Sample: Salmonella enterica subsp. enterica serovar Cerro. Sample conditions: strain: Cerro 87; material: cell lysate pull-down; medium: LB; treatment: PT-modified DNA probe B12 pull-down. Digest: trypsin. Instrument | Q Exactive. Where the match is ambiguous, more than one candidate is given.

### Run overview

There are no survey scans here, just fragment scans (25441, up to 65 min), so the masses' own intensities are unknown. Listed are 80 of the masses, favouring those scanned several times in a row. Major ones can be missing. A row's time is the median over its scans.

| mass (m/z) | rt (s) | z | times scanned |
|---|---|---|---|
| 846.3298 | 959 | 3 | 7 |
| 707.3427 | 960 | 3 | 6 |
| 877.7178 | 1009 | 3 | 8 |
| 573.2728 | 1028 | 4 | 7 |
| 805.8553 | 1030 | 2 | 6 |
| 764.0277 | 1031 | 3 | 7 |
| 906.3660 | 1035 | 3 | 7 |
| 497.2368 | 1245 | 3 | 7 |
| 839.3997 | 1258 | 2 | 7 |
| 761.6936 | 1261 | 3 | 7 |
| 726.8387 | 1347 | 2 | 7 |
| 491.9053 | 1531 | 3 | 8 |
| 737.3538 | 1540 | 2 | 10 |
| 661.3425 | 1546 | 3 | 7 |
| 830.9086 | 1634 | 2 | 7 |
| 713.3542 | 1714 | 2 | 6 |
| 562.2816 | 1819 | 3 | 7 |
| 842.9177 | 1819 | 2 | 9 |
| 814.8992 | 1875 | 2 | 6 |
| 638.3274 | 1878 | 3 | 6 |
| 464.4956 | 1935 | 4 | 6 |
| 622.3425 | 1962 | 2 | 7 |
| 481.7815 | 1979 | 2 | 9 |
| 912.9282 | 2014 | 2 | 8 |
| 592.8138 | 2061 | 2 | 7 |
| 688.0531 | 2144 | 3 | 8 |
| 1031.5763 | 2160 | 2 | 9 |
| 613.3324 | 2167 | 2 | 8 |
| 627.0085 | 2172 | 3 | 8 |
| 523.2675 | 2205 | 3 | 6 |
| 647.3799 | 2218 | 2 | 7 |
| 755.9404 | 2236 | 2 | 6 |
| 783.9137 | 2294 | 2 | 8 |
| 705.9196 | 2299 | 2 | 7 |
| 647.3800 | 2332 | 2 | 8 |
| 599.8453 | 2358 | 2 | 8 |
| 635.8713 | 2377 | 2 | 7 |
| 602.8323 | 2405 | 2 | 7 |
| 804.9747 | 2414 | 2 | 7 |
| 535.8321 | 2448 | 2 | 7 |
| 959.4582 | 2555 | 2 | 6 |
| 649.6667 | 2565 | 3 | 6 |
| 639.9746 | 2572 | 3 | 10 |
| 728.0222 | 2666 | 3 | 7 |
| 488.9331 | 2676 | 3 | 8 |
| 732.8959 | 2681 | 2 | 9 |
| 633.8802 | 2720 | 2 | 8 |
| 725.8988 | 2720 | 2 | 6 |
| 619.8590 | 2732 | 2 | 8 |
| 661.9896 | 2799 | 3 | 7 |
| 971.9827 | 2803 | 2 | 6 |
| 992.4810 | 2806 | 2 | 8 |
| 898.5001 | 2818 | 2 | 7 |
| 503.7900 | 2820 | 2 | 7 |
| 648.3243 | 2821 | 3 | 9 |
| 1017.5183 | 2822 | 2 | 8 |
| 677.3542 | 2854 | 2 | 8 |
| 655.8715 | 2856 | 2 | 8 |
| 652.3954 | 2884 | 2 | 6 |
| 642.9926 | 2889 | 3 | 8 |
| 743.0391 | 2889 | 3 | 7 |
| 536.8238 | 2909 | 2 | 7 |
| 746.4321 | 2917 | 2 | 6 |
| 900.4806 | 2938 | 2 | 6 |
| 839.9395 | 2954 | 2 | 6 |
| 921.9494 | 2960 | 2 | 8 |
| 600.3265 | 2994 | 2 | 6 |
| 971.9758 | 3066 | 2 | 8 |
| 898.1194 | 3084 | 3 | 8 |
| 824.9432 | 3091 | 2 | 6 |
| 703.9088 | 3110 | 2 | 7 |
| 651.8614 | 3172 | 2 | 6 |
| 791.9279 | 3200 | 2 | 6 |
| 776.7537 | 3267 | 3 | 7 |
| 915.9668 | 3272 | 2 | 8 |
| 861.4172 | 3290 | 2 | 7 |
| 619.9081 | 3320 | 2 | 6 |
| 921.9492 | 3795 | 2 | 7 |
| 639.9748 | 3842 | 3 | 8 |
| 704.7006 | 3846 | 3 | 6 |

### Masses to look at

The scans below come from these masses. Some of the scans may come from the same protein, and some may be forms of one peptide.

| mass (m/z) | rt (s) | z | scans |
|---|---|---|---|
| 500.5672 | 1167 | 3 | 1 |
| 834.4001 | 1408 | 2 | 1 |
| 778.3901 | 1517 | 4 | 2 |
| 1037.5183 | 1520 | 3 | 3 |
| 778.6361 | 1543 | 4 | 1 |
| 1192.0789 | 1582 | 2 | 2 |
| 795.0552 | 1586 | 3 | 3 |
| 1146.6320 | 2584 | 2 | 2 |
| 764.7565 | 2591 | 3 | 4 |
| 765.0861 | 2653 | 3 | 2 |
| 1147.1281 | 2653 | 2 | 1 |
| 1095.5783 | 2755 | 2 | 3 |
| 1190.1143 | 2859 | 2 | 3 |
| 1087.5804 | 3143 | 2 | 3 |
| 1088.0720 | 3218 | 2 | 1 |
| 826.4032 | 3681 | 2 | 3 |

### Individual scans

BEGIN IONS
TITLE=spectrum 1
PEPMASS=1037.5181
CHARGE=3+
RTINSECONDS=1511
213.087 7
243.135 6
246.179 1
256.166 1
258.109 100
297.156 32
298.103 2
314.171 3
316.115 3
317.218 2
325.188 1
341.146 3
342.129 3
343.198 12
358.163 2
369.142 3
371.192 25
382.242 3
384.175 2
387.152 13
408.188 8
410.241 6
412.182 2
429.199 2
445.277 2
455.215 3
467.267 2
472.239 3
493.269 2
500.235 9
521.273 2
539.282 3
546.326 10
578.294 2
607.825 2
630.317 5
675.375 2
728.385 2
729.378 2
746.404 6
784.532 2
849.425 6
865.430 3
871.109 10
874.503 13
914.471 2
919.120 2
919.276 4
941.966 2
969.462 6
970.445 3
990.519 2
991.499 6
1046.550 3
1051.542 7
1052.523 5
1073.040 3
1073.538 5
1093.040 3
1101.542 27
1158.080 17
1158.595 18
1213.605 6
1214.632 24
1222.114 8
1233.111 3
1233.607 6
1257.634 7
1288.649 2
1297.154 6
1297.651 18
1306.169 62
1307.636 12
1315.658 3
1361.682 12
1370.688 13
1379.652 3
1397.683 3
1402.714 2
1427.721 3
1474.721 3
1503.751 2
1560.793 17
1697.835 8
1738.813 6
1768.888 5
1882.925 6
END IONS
Candidate: DAAIEPAQIGYVNAHGTSTPAGDKAETQAVK
Confidence: 99%
Alternatives: none
Fragment annotation:
243.135 → int IE
246.179 → y(2)
256.166 → int AAI
258.109 → b(3)
297.156 → int PAQ
314.171 → int AIE
317.218 → y(3)
341.146 → int PAGD
343.198 → a(4)
371.192 → b(4)
410.241 → int PAQI
445.277 → y(4)
472.239 → a(5)
500.235 → b(5)
546.326 → y(5)
607.825 → y(12)^2
675.375 → y(6)
728.385 → y(7)-H2O
729.378 → y(7)-NH3
746.404 → y(7)
849.425 → y(17)^2
874.503 → y(8)
941.966 → y(19)^2
991.499 → y(20)^2
1046.550 → y(10)
1052.523 → b(22)-H2O^2
1073.040 → y(21)^2
1073.538 → y(21)^2+i
1093.040 → y(22)-NH3^2
1101.542 → y(22)^2
1158.080 → y(23)^2
1213.605 → y(24)-NH3^2
1214.632 → y(12)
1222.114 → y(24)^2
1257.634 → y(25)^2
1297.154 → y(26)-H2O^2
1297.651 → y(26)-H2O^2+i
1306.169 → y(26)^2
1361.682 → y(27)-H2O^2
1370.688 → y(27)^2
1397.683 → b(28)^2
1402.714 → y(14)
1503.751 → y(15)
1560.793 → y(16)
1697.835 → y(17)
1768.888 → y(18)
1882.925 → y(19)

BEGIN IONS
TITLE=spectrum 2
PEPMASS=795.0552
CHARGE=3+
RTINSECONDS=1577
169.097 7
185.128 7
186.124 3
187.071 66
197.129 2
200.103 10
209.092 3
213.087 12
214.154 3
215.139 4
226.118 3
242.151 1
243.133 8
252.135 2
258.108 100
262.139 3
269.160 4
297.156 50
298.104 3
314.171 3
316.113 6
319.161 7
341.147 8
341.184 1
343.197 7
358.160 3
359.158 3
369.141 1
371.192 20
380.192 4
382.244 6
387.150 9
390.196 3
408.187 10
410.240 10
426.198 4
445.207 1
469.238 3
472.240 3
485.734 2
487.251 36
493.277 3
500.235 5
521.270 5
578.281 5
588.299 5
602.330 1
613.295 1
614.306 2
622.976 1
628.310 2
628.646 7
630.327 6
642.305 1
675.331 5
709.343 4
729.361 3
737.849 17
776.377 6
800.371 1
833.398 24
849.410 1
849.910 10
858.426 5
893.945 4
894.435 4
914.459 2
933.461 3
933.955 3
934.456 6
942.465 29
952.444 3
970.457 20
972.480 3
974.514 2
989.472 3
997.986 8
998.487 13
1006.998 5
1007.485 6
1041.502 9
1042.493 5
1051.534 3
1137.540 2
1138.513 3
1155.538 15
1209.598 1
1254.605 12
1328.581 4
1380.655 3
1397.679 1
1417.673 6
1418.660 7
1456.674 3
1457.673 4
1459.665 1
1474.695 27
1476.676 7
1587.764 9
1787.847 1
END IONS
Compared with scan 1, this peptide measures about 727.39 Da lighter. The peaks in common include that scan's b(3), b(4) and b(5). Shifted by that mass: scan 1's y(10) to 319.161 (y(3) here), y(12) to 487.251 (y(5) here), y(14) to 675.331 (y(7) here), y(15) to 776.377 (y(8) here), y(16) to 833.398 (y(9) here).
Candidate: DAAIEPAQIGYVNAHGTSTPAGDK
Confidence: 99%
Alternatives: none
Fragment annotation:
169.097 → int PA
185.128 → int AI
187.071 → b(2)
200.103 → int AQ
214.154 → int QI-CO
215.139 → int IE-CO
226.118 → int PAG
242.151 → int QI
243.133 → int IE
258.108 → b(3)
262.139 → y(2)
297.156 → int PAQ
314.171 → int AIE
319.161 → y(3)
341.147 → int PAGD
343.197 → a(4)
371.192 → b(4)
390.196 → y(4)
410.240 → int PAQI
426.198 → int EPAQ
469.238 → y(5)-H2O
472.240 → a(5)
485.734 → y(10)^2
487.251 → y(5)
500.235 → b(5)
588.299 → y(6)
630.327 → int PAQIGY
675.331 → y(7)
709.343 → y(14)^2
737.849 → y(15)^2
776.377 → y(8)
833.398 → y(9)
849.410 → y(17)-H2O^2
849.910 → y(17)-NH3^2
858.426 → y(17)^2
893.945 → y(18)^2
933.461 → y(19)-H2O^2
933.955 → y(19)-NH3^2
934.456 → y(19)-NH3^2+i
942.465 → y(19)^2
952.444 → y(10)-H2O
970.457 → y(10)
997.986 → y(20)-H2O^2
998.487 → y(20)-H2O^2+i
1006.998 → y(20)^2
1041.502 → y(11)
1137.540 → y(12)-H2O
1138.513 → y(12)-NH3
1155.538 → y(12)
1254.605 → y(13)
1417.673 → y(14)
1456.674 → y(15)-H2O
1457.673 → y(15)-NH3
1474.695 → y(15)
1587.764 → y(16)

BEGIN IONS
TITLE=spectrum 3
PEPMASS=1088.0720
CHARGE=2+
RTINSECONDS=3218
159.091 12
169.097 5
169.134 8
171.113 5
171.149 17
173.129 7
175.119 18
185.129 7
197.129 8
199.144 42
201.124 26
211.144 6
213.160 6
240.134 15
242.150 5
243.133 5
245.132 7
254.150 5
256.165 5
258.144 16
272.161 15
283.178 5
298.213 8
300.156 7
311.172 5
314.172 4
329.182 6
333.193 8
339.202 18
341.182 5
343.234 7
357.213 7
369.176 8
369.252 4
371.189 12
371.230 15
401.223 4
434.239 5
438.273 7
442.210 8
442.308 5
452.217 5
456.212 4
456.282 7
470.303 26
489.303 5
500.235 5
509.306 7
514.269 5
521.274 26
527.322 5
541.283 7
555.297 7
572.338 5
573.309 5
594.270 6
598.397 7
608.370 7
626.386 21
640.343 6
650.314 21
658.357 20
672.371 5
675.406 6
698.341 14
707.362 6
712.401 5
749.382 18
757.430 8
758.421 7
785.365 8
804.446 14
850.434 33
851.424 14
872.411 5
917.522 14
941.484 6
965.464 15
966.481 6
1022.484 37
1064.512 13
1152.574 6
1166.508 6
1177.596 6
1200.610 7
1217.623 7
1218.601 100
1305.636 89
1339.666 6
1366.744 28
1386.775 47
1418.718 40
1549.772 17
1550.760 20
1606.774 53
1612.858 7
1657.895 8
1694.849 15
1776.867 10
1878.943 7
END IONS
Candidate: VVVTGLGMLSPVGN(deam)TVESTWK
Confidence: 98%
Alternatives: none
Fragment annotation:
159.091 → immonium W
169.134 → int PV-CO
171.113 → int GL
171.149 → a(2)
173.129 → int VT-CO
197.129 → int PV
199.144 → b(2)
201.124 → int VT
240.134 → int VTG-H2O
245.132 → int ML
254.150 → int PVG
258.144 → int VTG
272.161 → int TGL
298.213 → b(3)
329.182 → int TGLG
333.193 → y(2)
341.182 → int SPVG
357.213 → int VVTG
369.176 → int PVGN(deam)
371.230 → int VTGL
434.239 → y(3)
438.273 → b(5)-H2O
456.282 → b(5)
521.274 → y(4)
598.397 → a(7)
608.370 → b(7)-H2O
626.386 → b(7)
650.314 → y(5)
749.382 → y(6)
757.430 → b(8)
850.434 → y(7)
851.424 → y(16)-H2O^2
965.464 → y(8)
1022.484 → y(9)
1218.601 → y(11)
1305.636 → y(12)
1418.718 → y(13)
1549.772 → y(14)
1606.774 → y(15)
1776.867 → y(17)

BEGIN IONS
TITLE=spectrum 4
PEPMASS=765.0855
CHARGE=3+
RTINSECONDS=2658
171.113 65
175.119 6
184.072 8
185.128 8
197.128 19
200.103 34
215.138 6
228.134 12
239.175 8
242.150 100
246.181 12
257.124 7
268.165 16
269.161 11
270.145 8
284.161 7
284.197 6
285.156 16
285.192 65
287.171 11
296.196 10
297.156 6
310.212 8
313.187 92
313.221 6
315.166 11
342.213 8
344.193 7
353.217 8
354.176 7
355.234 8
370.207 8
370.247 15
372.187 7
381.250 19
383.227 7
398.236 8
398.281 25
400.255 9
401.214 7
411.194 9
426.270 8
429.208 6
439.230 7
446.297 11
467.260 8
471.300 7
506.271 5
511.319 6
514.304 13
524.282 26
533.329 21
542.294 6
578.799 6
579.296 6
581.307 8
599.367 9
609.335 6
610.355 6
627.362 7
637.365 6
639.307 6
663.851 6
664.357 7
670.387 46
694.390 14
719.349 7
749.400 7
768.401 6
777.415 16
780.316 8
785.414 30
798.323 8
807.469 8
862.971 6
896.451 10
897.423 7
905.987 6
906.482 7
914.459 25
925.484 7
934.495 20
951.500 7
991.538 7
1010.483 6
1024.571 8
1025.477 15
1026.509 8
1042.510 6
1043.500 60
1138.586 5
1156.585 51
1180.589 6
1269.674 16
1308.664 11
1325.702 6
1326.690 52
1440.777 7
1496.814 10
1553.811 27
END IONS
Candidate: IGAAIGSGIGGLGLIEEN(deam)HSSLVK
Confidence: 99%
Alternatives: none
Fragment annotation:
171.113 → b(2)
185.128 → int AI
200.103 → int GAA
215.138 → y(4)-NH3^2
228.134 → int GIG
242.150 → b(3)
246.181 → y(2)
284.197 → int LGL
285.156 → int GIGG
285.192 → a(4)
313.187 → b(4)
315.166 → int IGSG
426.270 → b(5)
446.297 → y(4)
533.329 → y(5)
578.799 → y(10)^2
579.296 → y(10)^2+i
609.335 → b(8)-H2O
663.851 → y(12)^2
664.357 → y(12)^2+i
670.387 → y(6)
777.415 → y(15)^2
785.414 → y(7)
896.451 → y(8)-H2O
897.423 → y(8)-NH3
905.987 → y(18)^2
906.482 → y(18)^2+i
914.459 → y(8)
925.484 → y(19)-H2O^2
934.495 → y(19)^2
1024.571 → b(13)
1043.500 → y(9)
1138.586 → y(10)-H2O
1156.585 → y(10)
1269.674 → y(11)
1308.664 → y(12)-H2O
1326.690 → y(12)
1553.811 → y(15)

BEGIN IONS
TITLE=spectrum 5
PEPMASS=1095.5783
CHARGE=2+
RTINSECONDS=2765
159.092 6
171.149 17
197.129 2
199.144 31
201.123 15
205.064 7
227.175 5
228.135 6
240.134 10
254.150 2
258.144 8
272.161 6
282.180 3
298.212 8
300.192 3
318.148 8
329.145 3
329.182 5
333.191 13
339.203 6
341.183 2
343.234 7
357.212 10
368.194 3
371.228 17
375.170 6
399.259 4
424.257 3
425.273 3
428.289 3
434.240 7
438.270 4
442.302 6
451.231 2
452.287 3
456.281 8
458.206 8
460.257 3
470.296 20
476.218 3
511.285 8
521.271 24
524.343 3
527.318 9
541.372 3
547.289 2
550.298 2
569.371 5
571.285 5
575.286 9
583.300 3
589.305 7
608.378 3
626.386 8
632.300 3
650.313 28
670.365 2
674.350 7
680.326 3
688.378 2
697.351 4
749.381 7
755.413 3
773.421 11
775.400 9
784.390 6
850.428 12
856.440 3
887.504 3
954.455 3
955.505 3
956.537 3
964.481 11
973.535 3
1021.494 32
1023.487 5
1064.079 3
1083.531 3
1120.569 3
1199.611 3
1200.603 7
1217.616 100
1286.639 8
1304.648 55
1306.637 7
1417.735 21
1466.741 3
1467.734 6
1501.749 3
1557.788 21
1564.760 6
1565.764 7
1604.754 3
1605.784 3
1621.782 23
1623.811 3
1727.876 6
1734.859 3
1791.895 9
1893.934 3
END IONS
Compared with scan 3, this peptide measures about 15.01 Da heavier. Shared peaks include scan 3's b(5), b(7), y(2), y(3), y(4), y(5), y(6) and y(7). Shifted by that mass: that scan's y(14) to 1564.760, y(15) to 1621.782, y(17) to 1791.895.
Candidate: VVVTGLGM(ox)LSPVGNTVESTWK
Confidence: 99%
Alternatives: none
Fragment annotation:
159.092 → immonium W
171.149 → a(2)
197.129 → int PV
199.144 → b(2)
201.123 → int VT
205.064 → int GM(ox)
228.135 → int GLG
240.134 → int VTG-H2O
254.150 → int PVG
258.144 → int VTG
272.161 → int TGL
282.180 → int VVT-H2O
298.212 → b(3)
300.192 → int VVT
318.148 → int LGM(ox)
329.182 → int TGLG
333.191 → y(2)
341.183 → int SPVG
357.212 → int VVTG
368.194 → int PVGN
371.228 → int VTGL
375.170 → int GLGM(ox)
399.259 → b(4)
428.289 → a(5)
434.240 → y(3)
438.270 → b(5)-H2O
456.281 → b(5)
521.271 → y(4)
541.372 → a(6)
569.371 → b(6)
608.378 → b(7)-H2O
626.386 → b(7)
632.300 → y(5)-H2O
650.313 → y(5)
749.381 → y(6)
755.413 → b(8)-H2O
773.421 → b(8)
850.428 → y(7)
964.481 → y(8)
973.535 → b(10)
1021.494 → y(9)
1120.569 → y(10)
1199.611 → y(11)-H2O
1217.616 → y(11)
1286.639 → y(12)-H2O
1304.648 → y(12)
1417.735 → y(13)
1557.788 → y(15)-CH4SO
1564.760 → y(14)
1565.764 → y(14)+i
1604.754 → y(15)-NH3
1621.782 → y(15)
1734.859 → y(16)
1791.895 → y(17)

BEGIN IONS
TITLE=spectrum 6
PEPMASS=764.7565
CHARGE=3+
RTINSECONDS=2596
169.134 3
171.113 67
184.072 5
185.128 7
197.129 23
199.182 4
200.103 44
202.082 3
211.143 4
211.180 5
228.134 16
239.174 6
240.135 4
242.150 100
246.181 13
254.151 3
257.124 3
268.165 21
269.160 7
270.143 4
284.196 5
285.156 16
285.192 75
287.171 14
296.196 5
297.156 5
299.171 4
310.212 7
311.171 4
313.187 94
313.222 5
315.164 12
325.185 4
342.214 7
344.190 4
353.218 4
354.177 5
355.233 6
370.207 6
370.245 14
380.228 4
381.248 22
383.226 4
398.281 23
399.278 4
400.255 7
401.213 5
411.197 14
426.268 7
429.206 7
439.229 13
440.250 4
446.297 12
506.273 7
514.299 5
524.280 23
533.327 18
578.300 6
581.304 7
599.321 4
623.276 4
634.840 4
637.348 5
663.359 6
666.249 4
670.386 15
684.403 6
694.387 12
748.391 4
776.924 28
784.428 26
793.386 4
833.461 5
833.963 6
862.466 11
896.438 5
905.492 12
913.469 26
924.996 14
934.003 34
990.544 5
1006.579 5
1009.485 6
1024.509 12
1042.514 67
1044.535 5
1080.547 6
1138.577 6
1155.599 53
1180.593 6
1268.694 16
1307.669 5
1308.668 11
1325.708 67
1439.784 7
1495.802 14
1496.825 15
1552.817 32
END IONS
Relative to scan 4, this peptide measures about 0.99 Da lighter. Recurring here: that scan's b(2), b(3), b(4), b(5), y(2), y(4), y(5) and y(6). Shifted by that mass, divided by the ion's charge: that scan's y(7) to 784.428, y(8) to 913.469, y(9) to 1042.514, y(10) to 1155.599, y(10)^2 to 578.300.
Candidate: IGAAIGSGIGGLGLIEENHSSLVK
Confidence: 99%
Alternatives: none
Fragment annotation:
171.113 → b(2)
184.072 → int GSG-H2O
185.128 → int AI
200.103 → int GAA
202.082 → int GSG
228.134 → int GIG
242.150 → b(3)
246.181 → y(2)
284.196 → int LGL
285.156 → int GIGG
285.192 → a(4)
313.187 → b(4)
315.164 → int IGSG
426.268 → b(5)
446.297 → y(4)
533.327 → y(5)
578.300 → y(10)^2
634.840 → y(11)^2
663.359 → y(12)^2
670.386 → y(6)
776.924 → y(15)^2
784.428 → y(7)
833.461 → y(16)^2
833.963 → y(16)^2+i
896.438 → y(8)-NH3
905.492 → y(18)^2
913.469 → y(8)
924.996 → y(19)-H2O^2
934.003 → y(19)^2
990.544 → y(20)^2
1006.579 → b(13)-H2O
1024.509 → y(9)-H2O
1042.514 → y(9)
1138.577 → y(10)-NH3
1155.599 → y(10)
1268.694 → y(11)
1308.668 → y(12)-NH3
1325.708 → y(12)
1495.802 → y(14)
1552.817 → y(15)

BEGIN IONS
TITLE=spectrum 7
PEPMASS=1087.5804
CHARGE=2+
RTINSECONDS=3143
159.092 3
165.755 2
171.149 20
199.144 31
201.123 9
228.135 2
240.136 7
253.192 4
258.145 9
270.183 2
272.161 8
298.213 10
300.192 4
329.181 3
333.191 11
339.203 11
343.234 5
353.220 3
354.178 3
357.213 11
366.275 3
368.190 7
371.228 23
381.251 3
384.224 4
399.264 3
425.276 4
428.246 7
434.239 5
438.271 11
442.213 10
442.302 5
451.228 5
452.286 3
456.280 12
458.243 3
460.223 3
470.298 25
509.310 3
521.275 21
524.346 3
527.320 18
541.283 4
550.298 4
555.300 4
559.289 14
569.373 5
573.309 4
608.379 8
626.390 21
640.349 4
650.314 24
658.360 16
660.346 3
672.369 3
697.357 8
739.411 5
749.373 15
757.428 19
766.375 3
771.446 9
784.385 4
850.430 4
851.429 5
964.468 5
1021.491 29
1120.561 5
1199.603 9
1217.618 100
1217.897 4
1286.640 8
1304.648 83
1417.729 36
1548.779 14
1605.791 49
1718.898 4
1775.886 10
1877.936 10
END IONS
Relative to scan 3, the neutral mass is about 0.98 Da lighter. Recurring here: scan 3's b(7), b(8), y(2), y(3), y(4), y(5), y(6) and y(7). Moved by the same mass: scan 3's y(8) to 964.468, y(9) to 1021.491, y(11) to 1217.618, y(12) to 1304.648, y(13) to 1417.729.
Candidate: VVVTGLGMLSPVGNTVESTWK
Confidence: 99%
Alternatives: none
Fragment annotation:
159.092 → immonium W
171.149 → a(2)
199.144 → b(2)
201.123 → int VT
228.135 → int GLG
240.136 → int VTG-H2O
258.145 → int VTG
272.161 → int TGL
298.213 → b(3)
300.192 → int VVT
329.181 → int TGLG
333.191 → y(2)
357.213 → int VVTG
368.190 → int PVGN
371.228 → int VTGL
381.251 → b(4)-H2O
399.264 → b(4)
434.239 → y(3)
438.271 → b(5)-H2O
456.280 → b(5)
521.275 → y(4)
569.373 → b(6)
608.379 → b(7)-H2O
626.390 → b(7)
650.314 → y(5)
739.411 → b(8)-H2O
749.373 → y(6)
757.428 → b(8)
766.375 → y(14)-NH3^2
850.430 → y(7)
851.429 → y(16)-NH3^2
964.468 → y(8)
1021.491 → y(9)
1120.561 → y(10)
1199.603 → y(11)-H2O
1217.618 → y(11)
1286.640 → y(12)-H2O
1304.648 → y(12)
1417.729 → y(13)
1548.779 → y(14)
1605.791 → y(15)
1718.898 → y(16)
1775.886 → y(17)

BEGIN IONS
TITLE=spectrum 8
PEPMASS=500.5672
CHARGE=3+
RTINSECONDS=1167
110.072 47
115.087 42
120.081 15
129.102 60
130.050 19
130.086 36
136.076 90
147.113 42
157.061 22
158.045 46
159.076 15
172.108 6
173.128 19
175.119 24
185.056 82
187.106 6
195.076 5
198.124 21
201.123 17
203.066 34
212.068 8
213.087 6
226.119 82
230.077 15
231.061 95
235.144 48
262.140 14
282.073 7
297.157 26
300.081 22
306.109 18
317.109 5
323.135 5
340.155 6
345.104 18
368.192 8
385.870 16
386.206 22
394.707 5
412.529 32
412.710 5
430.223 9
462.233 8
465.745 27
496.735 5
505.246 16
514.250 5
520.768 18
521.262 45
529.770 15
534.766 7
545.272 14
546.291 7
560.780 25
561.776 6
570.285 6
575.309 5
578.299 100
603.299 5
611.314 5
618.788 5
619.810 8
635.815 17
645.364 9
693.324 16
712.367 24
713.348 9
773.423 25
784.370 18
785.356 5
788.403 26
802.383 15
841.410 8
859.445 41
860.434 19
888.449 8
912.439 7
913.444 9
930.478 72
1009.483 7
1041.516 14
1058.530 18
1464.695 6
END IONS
Candidate: NDN(deam)PQAASRPWDK
Confidence: 98%
Alternatives: none
Fragment annotation:
129.102 → y(1)-H2O
130.086 → y(1)-NH3
147.113 → y(1)
212.068 → b(2)-H2O
230.077 → b(2)
262.140 → y(2)
297.157 → int PQA
317.109 → a(3)
345.104 → b(3)
368.192 → int PQAA
385.870 → y(10)^3
386.206 → y(10)^3+i
394.707 → y(6)^2
430.223 → y(7)^2
465.745 → y(8)^2
520.768 → y(9)-H2O^2
521.262 → y(9)-NH3^2
529.770 → y(9)^2
545.272 → y(4)
578.299 → y(10)^2
635.815 → y(11)^2
693.324 → y(12)^2
788.403 → y(6)
859.445 → y(7)
913.444 → y(8)-NH3
930.478 → y(8)
1041.516 → y(9)-NH3
1058.530 → y(9)

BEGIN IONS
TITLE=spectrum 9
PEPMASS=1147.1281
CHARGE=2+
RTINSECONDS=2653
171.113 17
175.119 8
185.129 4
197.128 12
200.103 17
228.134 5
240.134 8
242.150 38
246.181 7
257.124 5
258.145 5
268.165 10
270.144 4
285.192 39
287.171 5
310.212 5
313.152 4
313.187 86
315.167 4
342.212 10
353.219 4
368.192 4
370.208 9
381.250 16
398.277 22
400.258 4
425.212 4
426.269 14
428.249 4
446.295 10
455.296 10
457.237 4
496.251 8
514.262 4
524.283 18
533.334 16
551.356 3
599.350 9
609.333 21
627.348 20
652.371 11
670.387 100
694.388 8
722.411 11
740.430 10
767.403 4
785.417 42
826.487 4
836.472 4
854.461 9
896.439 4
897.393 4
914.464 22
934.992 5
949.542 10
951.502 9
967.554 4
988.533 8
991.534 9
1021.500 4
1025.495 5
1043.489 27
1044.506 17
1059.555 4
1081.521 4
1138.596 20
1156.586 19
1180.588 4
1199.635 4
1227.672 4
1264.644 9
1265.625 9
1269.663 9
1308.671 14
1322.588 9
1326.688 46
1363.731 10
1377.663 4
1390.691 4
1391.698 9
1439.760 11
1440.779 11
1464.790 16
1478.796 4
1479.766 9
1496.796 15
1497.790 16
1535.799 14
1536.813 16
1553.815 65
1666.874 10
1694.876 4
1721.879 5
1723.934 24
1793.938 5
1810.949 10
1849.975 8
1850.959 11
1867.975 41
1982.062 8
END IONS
Same neutral mass as scan 4, at another charge and at about the same time. Shared peaks include that scan's y(6), y(7), y(8), y(9), y(10), y(11), y(12) and y(15).
Candidate: IGAAIGSGIGGLGLIEEN(deam)HSSLVK
Confidence: 99%
Alternatives: none
Fragment annotation:
171.113 → b(2)
185.129 → int AI
200.103 → int GAA
228.134 → int GIG
240.134 → int IGS-H2O
242.150 → b(3)
246.181 → y(2)
258.145 → int IGS
285.192 → a(4)
313.187 → b(4)
315.167 → int IGSG
398.277 → a(5)
425.212 → int HSSL
426.269 → b(5)
446.295 → y(4)
533.334 → y(5)
599.350 → a(8)
609.333 → b(8)-H2O
627.348 → b(8)
652.371 → y(6)-H2O
670.387 → y(6)
722.411 → b(9)-H2O
740.430 → b(9)
767.403 → y(7)-H2O
785.417 → y(7)
836.472 → b(11)-H2O
854.461 → b(11)
896.439 → y(8)-H2O
914.464 → y(8)
949.542 → b(12)-H2O
967.554 → b(12)
1025.495 → y(9)-H2O
1043.489 → y(9)
1138.596 → p-NH3^2
1156.586 → y(10)
1269.663 → y(11)
1308.671 → y(12)-H2O
1326.688 → y(12)
1439.760 → y(13)
1478.796 → y(14)-H2O
1479.766 → y(14)-NH3
1496.796 → y(14)
1497.790 → y(14)+i
1535.799 → y(15)-H2O
1536.813 → y(15)-H2O+i
1553.815 → y(15)
1666.874 → y(16)
1723.934 → y(17)
1793.938 → y(18)-NH3
1810.949 → y(18)
1849.975 → y(19)-H2O
1850.959 → y(19)-NH3
1867.975 → y(19)

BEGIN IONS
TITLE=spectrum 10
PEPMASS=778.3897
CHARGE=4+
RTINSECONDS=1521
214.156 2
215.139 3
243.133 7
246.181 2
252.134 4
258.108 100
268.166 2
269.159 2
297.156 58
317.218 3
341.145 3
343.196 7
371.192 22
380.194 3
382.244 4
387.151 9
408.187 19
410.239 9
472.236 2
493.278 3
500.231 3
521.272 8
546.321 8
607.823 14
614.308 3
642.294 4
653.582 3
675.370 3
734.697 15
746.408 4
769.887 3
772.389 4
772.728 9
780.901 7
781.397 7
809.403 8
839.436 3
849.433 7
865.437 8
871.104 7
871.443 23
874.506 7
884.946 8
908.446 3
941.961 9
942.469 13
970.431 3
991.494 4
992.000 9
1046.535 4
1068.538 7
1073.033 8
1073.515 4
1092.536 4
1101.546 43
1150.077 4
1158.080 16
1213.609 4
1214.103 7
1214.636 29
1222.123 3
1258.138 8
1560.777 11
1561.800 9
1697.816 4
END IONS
Same neutral mass as scan 1, at another charge and at about the same time. Shared peaks include that scan's y(17), y(17)^2, y(19)^2, y(20)^2, y(21)^2, y(22)^2, y(23)^2 and y(24)^2.
Candidate: DAAIEPAQIGYVNAHGTSTPAGDKAETQAVK
Confidence: 99%
Alternatives: none
Fragment annotation:
215.139 → int IE-CO
243.133 → int IE
246.181 → y(2)
258.108 → b(3)
297.156 → int PAQ
317.218 → y(3)
341.145 → int PAGD
343.196 → a(4)
371.192 → b(4)
410.239 → int PAQI
500.231 → b(5)
546.321 → y(5)
607.823 → y(12)^2
675.370 → y(6)
734.697 → y(22)^3
746.408 → y(7)
772.389 → y(23)^3
772.728 → y(23)^3+i
780.901 → y(16)^2
781.397 → y(16)^2+i
849.433 → y(17)^2
871.104 → y(26)^3
874.506 → y(8)
884.946 → y(18)^2
941.961 → y(19)^2
942.469 → y(19)^2+i
991.494 → y(20)^2
992.000 → y(20)^2+i
1046.535 → y(10)
1073.033 → y(21)^2
1092.536 → y(22)-H2O^2
1101.546 → y(22)^2
1158.080 → y(23)^2
1213.609 → y(24)-NH3^2
1214.103 → y(24)-NH3^2+i
1214.636 → y(12)
1222.123 → y(24)^2
1560.777 → y(16)
1697.816 → y(17)

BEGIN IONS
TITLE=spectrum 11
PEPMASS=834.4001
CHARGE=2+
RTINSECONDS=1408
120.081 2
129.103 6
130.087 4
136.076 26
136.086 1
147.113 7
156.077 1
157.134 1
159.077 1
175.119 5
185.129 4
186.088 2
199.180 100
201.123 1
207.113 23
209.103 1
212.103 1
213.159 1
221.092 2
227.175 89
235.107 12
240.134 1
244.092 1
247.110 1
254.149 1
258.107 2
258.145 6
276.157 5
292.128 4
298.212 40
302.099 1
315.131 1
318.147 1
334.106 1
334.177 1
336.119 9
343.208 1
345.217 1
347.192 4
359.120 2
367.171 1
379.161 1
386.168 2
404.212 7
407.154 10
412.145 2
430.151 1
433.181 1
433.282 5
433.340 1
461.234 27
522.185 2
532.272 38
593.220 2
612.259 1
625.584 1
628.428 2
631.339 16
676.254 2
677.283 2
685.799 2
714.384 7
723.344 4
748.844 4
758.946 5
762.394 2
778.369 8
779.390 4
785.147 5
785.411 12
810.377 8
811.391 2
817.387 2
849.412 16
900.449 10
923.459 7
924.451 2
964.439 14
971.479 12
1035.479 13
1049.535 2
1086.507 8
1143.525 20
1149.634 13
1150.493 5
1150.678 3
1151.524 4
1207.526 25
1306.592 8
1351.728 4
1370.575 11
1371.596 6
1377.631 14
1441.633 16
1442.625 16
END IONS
Candidate: IIAYGDADAM(ox)VAGGAEK
Confidence: 99%
Alternatives: none
Fragment annotation:
129.103 → y(1)-H2O
130.087 → y(1)-NH3
136.076 → immonium Y
147.113 → y(1)
157.134 → int IA-CO
185.129 → int IA
186.088 → int AGG
199.180 → a(2)
207.113 → int AY-CO
221.092 → int YG
227.175 → b(2)
235.107 → int AY
244.092 → int GDA
247.110 → int M(ox)V
258.107 → int ADA
258.145 → y(2)-H2O
276.157 → y(2)
292.128 → int AYG
298.212 → b(3)
302.099 → int DAD
315.131 → int GGAE
318.147 → int AM(ox)V
334.106 → int DAM(ox)
336.119 → int YGD
347.192 → y(3)
359.120 → int GDAD
404.212 → y(4)
407.154 → int AYGD
461.234 → y(5)
532.272 → y(6)
631.339 → y(7)
677.283 → y(14)-NH3^2
685.799 → y(14)^2
778.369 → y(8)
785.411 → y(9)-CH4SO
849.412 → y(9)
964.439 → y(10)
971.479 → y(11)-CH4SO
1035.479 → y(11)
1086.507 → y(12)-CH4SO
1143.525 → y(13)-CH4SO
1150.493 → y(12)
1207.526 → y(13)
1306.592 → y(14)-CH4SO
1370.575 → y(14)
1377.631 → y(15)-CH4SO
1441.633 → y(15)
1442.625 → y(15)+i

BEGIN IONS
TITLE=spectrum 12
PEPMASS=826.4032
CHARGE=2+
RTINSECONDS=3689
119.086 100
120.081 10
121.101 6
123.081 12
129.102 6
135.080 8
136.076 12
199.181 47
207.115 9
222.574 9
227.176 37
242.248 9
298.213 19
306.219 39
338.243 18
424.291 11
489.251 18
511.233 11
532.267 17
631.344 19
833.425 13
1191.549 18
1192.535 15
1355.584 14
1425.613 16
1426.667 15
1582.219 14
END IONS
Relative to scan 11, the neutral mass is about 15.99 Da lighter. Shared peaks include that scan's b(2), b(3), y(6) and y(7). Moved by the same mass: that scan's y(9) to 833.425, y(15) to 1425.613.
Candidate: IIAYGDADAMVAGGAEK
Confidence: 90%
Alternatives: none
Fragment annotation:
129.102 → y(1)-H2O
136.076 → immonium Y
199.181 → a(2)
227.176 → b(2)
298.213 → b(3)
532.267 → y(6)
631.344 → y(7)
833.425 → y(9)
1191.549 → b(12)
1425.613 → y(15)

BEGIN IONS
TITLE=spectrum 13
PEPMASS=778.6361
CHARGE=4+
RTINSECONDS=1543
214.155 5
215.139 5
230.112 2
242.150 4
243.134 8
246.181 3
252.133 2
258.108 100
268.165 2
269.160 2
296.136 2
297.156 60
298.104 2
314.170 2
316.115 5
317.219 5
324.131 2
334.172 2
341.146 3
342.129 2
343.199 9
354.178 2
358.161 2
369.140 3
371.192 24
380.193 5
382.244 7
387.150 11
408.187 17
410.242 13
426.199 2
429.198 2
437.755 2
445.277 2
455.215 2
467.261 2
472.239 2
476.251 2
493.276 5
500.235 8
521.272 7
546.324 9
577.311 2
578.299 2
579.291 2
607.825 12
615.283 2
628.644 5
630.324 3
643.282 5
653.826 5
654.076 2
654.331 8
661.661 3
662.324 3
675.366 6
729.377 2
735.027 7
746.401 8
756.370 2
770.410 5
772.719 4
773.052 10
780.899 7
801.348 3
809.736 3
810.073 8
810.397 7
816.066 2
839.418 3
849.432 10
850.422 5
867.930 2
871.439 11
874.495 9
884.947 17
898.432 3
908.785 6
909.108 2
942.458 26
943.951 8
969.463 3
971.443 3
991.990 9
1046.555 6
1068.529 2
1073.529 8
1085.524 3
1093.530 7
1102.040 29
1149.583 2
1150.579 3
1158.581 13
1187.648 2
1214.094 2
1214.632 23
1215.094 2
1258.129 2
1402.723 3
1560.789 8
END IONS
Compared with scan 1, this peptide measures about 0.98 Da heavier. Recurring here: scan 1's y(7), y(8), y(10), y(12), y(12)^2, y(14), y(16) and y(17)^2. Shifted by that mass, divided by the ion's charge: that scan's y(19)^2 to 942.458, y(20)^2 to 991.990, y(21)^2 to 1073.529, y(22)^2 to 1102.040, y(23)^2 to 1158.581.
Candidate: DAAIEPAQIGYVN(deam)AHGTSTPAGDKAETQAVK
Confidence: 99%
Alternatives: none
Fragment annotation:
214.155 → int QI-CO
215.139 → int IE-CO
230.112 → a(3)
242.150 → int QI
243.134 → int IE
246.181 → y(2)
258.108 → b(3)
296.136 → int HGT
297.156 → int PAQ
314.170 → int AIE
317.219 → y(3)
324.131 → int N(deam)AH
341.146 → int PAGD
343.199 → a(4)
371.192 → b(4)
410.242 → int PAQI
426.199 → int EPAQ
437.755 → y(8)^2
445.277 → y(4)
467.261 → int PAQIG
472.239 → a(5)
500.235 → b(5)
546.324 → y(5)
607.825 → y(12)^2
628.644 → y(19)^3
630.324 → int PAQIGY
661.661 → y(20)^3
675.366 → y(6)
729.377 → y(7)-NH3
735.027 → y(22)^3
746.401 → y(7)
772.719 → y(23)^3
773.052 → y(23)^3+i
780.899 → y(16)^2
849.432 → y(17)^2
871.439 → y(26)^3
874.495 → y(8)
884.947 → y(18)^2
942.458 → y(19)^2
991.990 → y(20)^2
1046.555 → y(10)
1073.529 → y(21)^2
1093.530 → y(22)-NH3^2
1102.040 → y(22)^2
1149.583 → y(23)-H2O^2
1158.581 → y(23)^2
1214.094 → y(24)-NH3^2
1214.632 → y(12)
1258.129 → y(25)^2
1402.723 → y(14)
1560.789 → y(16)

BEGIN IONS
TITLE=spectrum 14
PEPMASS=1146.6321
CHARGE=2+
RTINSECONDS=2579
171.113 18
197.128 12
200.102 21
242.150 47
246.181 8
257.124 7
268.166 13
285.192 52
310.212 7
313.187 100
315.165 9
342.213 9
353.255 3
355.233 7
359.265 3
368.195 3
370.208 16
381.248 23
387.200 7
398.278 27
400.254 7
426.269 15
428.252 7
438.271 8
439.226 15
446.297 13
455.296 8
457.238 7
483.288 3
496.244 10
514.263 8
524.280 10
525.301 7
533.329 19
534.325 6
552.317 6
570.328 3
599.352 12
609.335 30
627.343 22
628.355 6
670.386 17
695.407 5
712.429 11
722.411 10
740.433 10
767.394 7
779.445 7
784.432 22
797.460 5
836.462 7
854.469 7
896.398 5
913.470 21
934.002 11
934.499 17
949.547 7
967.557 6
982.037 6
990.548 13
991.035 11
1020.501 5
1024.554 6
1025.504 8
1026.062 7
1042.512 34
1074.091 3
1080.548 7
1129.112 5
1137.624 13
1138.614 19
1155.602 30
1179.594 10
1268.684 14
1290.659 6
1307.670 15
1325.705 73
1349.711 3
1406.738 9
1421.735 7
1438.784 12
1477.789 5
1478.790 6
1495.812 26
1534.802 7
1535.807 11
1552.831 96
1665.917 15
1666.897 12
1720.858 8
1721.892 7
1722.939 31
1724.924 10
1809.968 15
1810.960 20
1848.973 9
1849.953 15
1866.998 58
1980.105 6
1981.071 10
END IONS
Same neutral mass as scan 6, at another charge and at about the same time. The peaks in common include scan 6's y(9), y(10), y(11), y(12), y(14), y(15), y(19)^2 and y(20)^2.
Candidate: IGAAIGSGIGGLGLIEENHSSLVK
Confidence: 99%
Alternatives: none
Fragment annotation:
171.113 → b(2)
200.102 → int GAA
242.150 → b(3)
246.181 → y(2)
285.192 → a(4)
313.187 → b(4)
315.165 → int IGSG
359.265 → y(3)
398.278 → a(5)
426.269 → b(5)
446.297 → y(4)
455.296 → a(6)
483.288 → b(6)
533.329 → y(5)
552.317 → b(7)-H2O
570.328 → b(7)
599.352 → a(8)
609.335 → b(8)-H2O
627.343 → b(8)
670.386 → y(6)
722.411 → b(9)-H2O
740.433 → b(9)
779.445 → b(10)-H2O
784.432 → y(7)
797.460 → b(10)
836.462 → b(11)-H2O
854.469 → b(11)
913.470 → y(8)
934.002 → y(19)^2
934.499 → y(19)^2+i
949.547 → b(12)-H2O
967.557 → b(12)
982.037 → y(20)-NH3^2
990.548 → y(20)^2
1026.062 → y(21)^2
1042.512 → y(9)
1137.624 → p-H2O^2
1155.602 → y(10)
1268.684 → y(11)
1325.705 → y(12)
1438.784 → y(13)
1477.789 → y(14)-H2O
1478.790 → y(14)-NH3
1495.812 → y(14)
1535.807 → y(15)-NH3
1552.831 → y(15)
1665.917 → y(16)
1722.939 → y(17)
1809.968 → y(18)
1810.960 → y(18)+i
1848.973 → y(19)-H2O
1849.953 → y(19)-NH3
1866.998 → y(19)

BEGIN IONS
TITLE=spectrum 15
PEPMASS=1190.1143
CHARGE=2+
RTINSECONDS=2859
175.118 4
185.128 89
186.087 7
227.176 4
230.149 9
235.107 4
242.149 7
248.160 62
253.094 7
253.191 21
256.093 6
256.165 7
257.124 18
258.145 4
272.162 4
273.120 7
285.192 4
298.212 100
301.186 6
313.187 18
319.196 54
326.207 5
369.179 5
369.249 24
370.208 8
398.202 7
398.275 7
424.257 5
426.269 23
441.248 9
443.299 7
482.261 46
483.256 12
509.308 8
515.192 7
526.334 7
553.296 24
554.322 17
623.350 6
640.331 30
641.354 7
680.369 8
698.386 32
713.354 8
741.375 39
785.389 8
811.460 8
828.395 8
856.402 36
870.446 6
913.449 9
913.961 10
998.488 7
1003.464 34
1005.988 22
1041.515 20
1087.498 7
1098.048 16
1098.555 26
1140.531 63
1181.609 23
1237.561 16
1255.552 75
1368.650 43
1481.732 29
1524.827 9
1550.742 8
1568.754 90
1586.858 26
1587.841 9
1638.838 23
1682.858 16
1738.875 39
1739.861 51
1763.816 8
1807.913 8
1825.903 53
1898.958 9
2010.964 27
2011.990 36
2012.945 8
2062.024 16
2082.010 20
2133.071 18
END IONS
Candidate: ALLAGQSGISLIDHFDTSAYATK
Confidence: 99%
Alternatives: none
Fragment annotation:
185.128 → b(2)
186.087 → int GQ
227.176 → int LL
230.149 → y(2)-H2O
235.107 → int AY
242.149 → int LAG
248.160 → y(2)
253.094 → int DH
257.124 → int AGQ
258.145 → int SGI
273.120 → int GQS
298.212 → b(3)
301.186 → y(3)-H2O
319.196 → y(3)
369.249 → b(4)
370.208 → int LAGQ
398.275 → a(5)
426.269 → b(5)
482.261 → y(4)
526.334 → a(6)
553.296 → y(5)
554.322 → b(6)
623.350 → b(7)-H2O
640.331 → y(6)
641.354 → b(7)
680.369 → b(8)-H2O
698.386 → b(8)
741.375 → y(7)
811.460 → b(9)
856.402 → y(8)
870.446 → b(17)^2
913.449 → y(17)^2
913.961 → b(18)^2
1003.464 → y(9)
1005.988 → y(19)^2
1041.515 → y(20)^2
1098.048 → y(21)^2
1098.555 → y(21)^2+i
1140.531 → y(10)
1181.609 → p-NH3^2
1237.561 → y(11)-H2O
1255.552 → y(11)
1368.650 → y(12)
1481.732 → y(13)
1550.742 → y(14)-H2O
1568.754 → y(14)
1638.838 → b(16)
1738.875 → y(16)
1825.903 → y(17)
2010.964 → y(19)
2082.010 → y(20)

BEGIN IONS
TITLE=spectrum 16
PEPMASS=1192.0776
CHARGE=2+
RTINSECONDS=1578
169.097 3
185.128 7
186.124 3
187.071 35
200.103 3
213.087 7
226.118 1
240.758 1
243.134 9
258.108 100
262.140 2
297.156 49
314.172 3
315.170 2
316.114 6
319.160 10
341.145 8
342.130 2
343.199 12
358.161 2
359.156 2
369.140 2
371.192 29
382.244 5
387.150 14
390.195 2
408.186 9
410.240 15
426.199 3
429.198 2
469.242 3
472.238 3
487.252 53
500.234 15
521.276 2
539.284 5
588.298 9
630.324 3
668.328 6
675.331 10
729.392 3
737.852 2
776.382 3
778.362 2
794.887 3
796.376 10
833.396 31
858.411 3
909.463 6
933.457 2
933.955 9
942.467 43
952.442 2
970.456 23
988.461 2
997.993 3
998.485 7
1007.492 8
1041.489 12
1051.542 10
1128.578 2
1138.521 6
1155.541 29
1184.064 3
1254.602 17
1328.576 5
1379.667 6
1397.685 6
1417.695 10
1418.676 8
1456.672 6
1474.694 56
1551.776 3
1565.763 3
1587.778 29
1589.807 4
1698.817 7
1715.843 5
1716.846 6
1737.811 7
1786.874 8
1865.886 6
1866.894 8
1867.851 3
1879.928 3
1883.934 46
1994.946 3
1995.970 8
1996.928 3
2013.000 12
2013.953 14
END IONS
The same neutral mass as scan 2, at another charge and at about the same time. Recurring here: that scan's y(12), y(13), y(14), y(15), y(15)^2, y(16), y(17)^2 and y(19)^2.
Candidate: DAAIEPAQIGYVNAHGTSTPAGDK
Confidence: 99%
Alternatives: none
Fragment annotation:
169.097 → int PA
185.128 → int AI
187.071 → b(2)
200.103 → int AQ
226.118 → int PAG
243.134 → int IE
258.108 → b(3)
262.140 → y(2)
297.156 → int PAQ
314.172 → int AIE
319.160 → y(3)
341.145 → int PAGD
343.199 → a(4)
371.192 → b(4)
390.195 → y(4)
410.240 → int PAQI
426.199 → int EPAQ
469.242 → y(5)-H2O
472.238 → a(5)
487.252 → y(5)
500.234 → b(5)
588.298 → y(6)
630.324 → int PAQIGY
668.328 → b(7)
675.331 → y(7)
737.852 → y(15)^2
776.382 → y(8)
778.362 → b(8)-H2O
796.376 → b(8)
833.396 → y(9)
858.411 → y(17)^2
909.463 → b(9)
933.457 → y(19)-H2O^2
933.955 → y(19)-NH3^2
942.467 → y(19)^2
952.442 → y(10)-H2O
970.456 → y(10)
988.461 → b(20)-H2O^2
997.993 → y(20)-H2O^2
998.485 → y(20)-NH3^2
1041.489 → y(11)
1138.521 → y(12)-NH3
1155.541 → y(12)
1254.602 → y(13)
1417.695 → y(14)
1456.672 → y(15)-H2O
1474.694 → y(15)
1587.778 → y(16)
1698.817 → y(17)-NH3
1715.843 → y(17)
1716.846 → y(17)+i
1786.874 → y(18)
1865.886 → y(19)-H2O
1866.894 → y(19)-NH3
1883.934 → y(19)
1994.946 → y(20)-H2O
1995.970 → y(20)-NH3
2013.000 → y(20)

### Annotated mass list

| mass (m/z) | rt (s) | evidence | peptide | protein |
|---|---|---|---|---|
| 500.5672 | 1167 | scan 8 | NDN(deam)PQAASRPWDK | fabF |
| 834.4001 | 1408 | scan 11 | IIAYGDADAM(ox)VAGGAEK | fabF |
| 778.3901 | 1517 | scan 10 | DAAIEPAQIGYVNAHGTSTPAGDKAETQAVK | fabF |
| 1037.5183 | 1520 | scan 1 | DAAIEPAQIGYVNAHGTSTPAGDKAETQAVK | fabF |
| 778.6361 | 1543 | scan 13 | DAAIEPAQIGYVN(deam)AHGTSTPAGDKAETQAVK | fabF |
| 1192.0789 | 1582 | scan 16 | DAAIEPAQIGYVNAHGTSTPAGDK | fabF |
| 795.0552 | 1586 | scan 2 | DAAIEPAQIGYVNAHGTSTPAGDK | fabF |
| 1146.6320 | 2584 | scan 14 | IGAAIGSGIGGLGLIEENHSSLVK | fabF |
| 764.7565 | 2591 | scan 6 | IGAAIGSGIGGLGLIEENHSSLVK | fabF |
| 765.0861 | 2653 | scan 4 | IGAAIGSGIGGLGLIEEN(deam)HSSLVK | fabF |
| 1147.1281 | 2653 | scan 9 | IGAAIGSGIGGLGLIEEN(deam)HSSLVK | fabF |
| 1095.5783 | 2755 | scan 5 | VVVTGLGM(ox)LSPVGNTVESTWK | fabF |
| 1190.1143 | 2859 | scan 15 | ALLAGQSGISLIDHFDTSAYATK | fabF |
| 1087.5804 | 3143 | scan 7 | VVVTGLGMLSPVGNTVESTWK | fabF |
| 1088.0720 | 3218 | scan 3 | VVVTGLGMLSPVGN(deam)TVESTWK | fabF |
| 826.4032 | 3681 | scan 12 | IIAYGDADAMVAGGAEK | fabF |

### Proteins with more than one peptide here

- Scans 1, 2, 3, 4, 5, 6, 7, 8, 9, 10, 11, 12, 13, 14, 15 and 16: 7 peptides of 3-oxoacyl-[acyl-carrier-protein] synthase 2 (fabF, A0A2T9Q700). These scans cover residues 6-49, 101-124, 177-193, 213-225 and 290-320 of its 413 residues.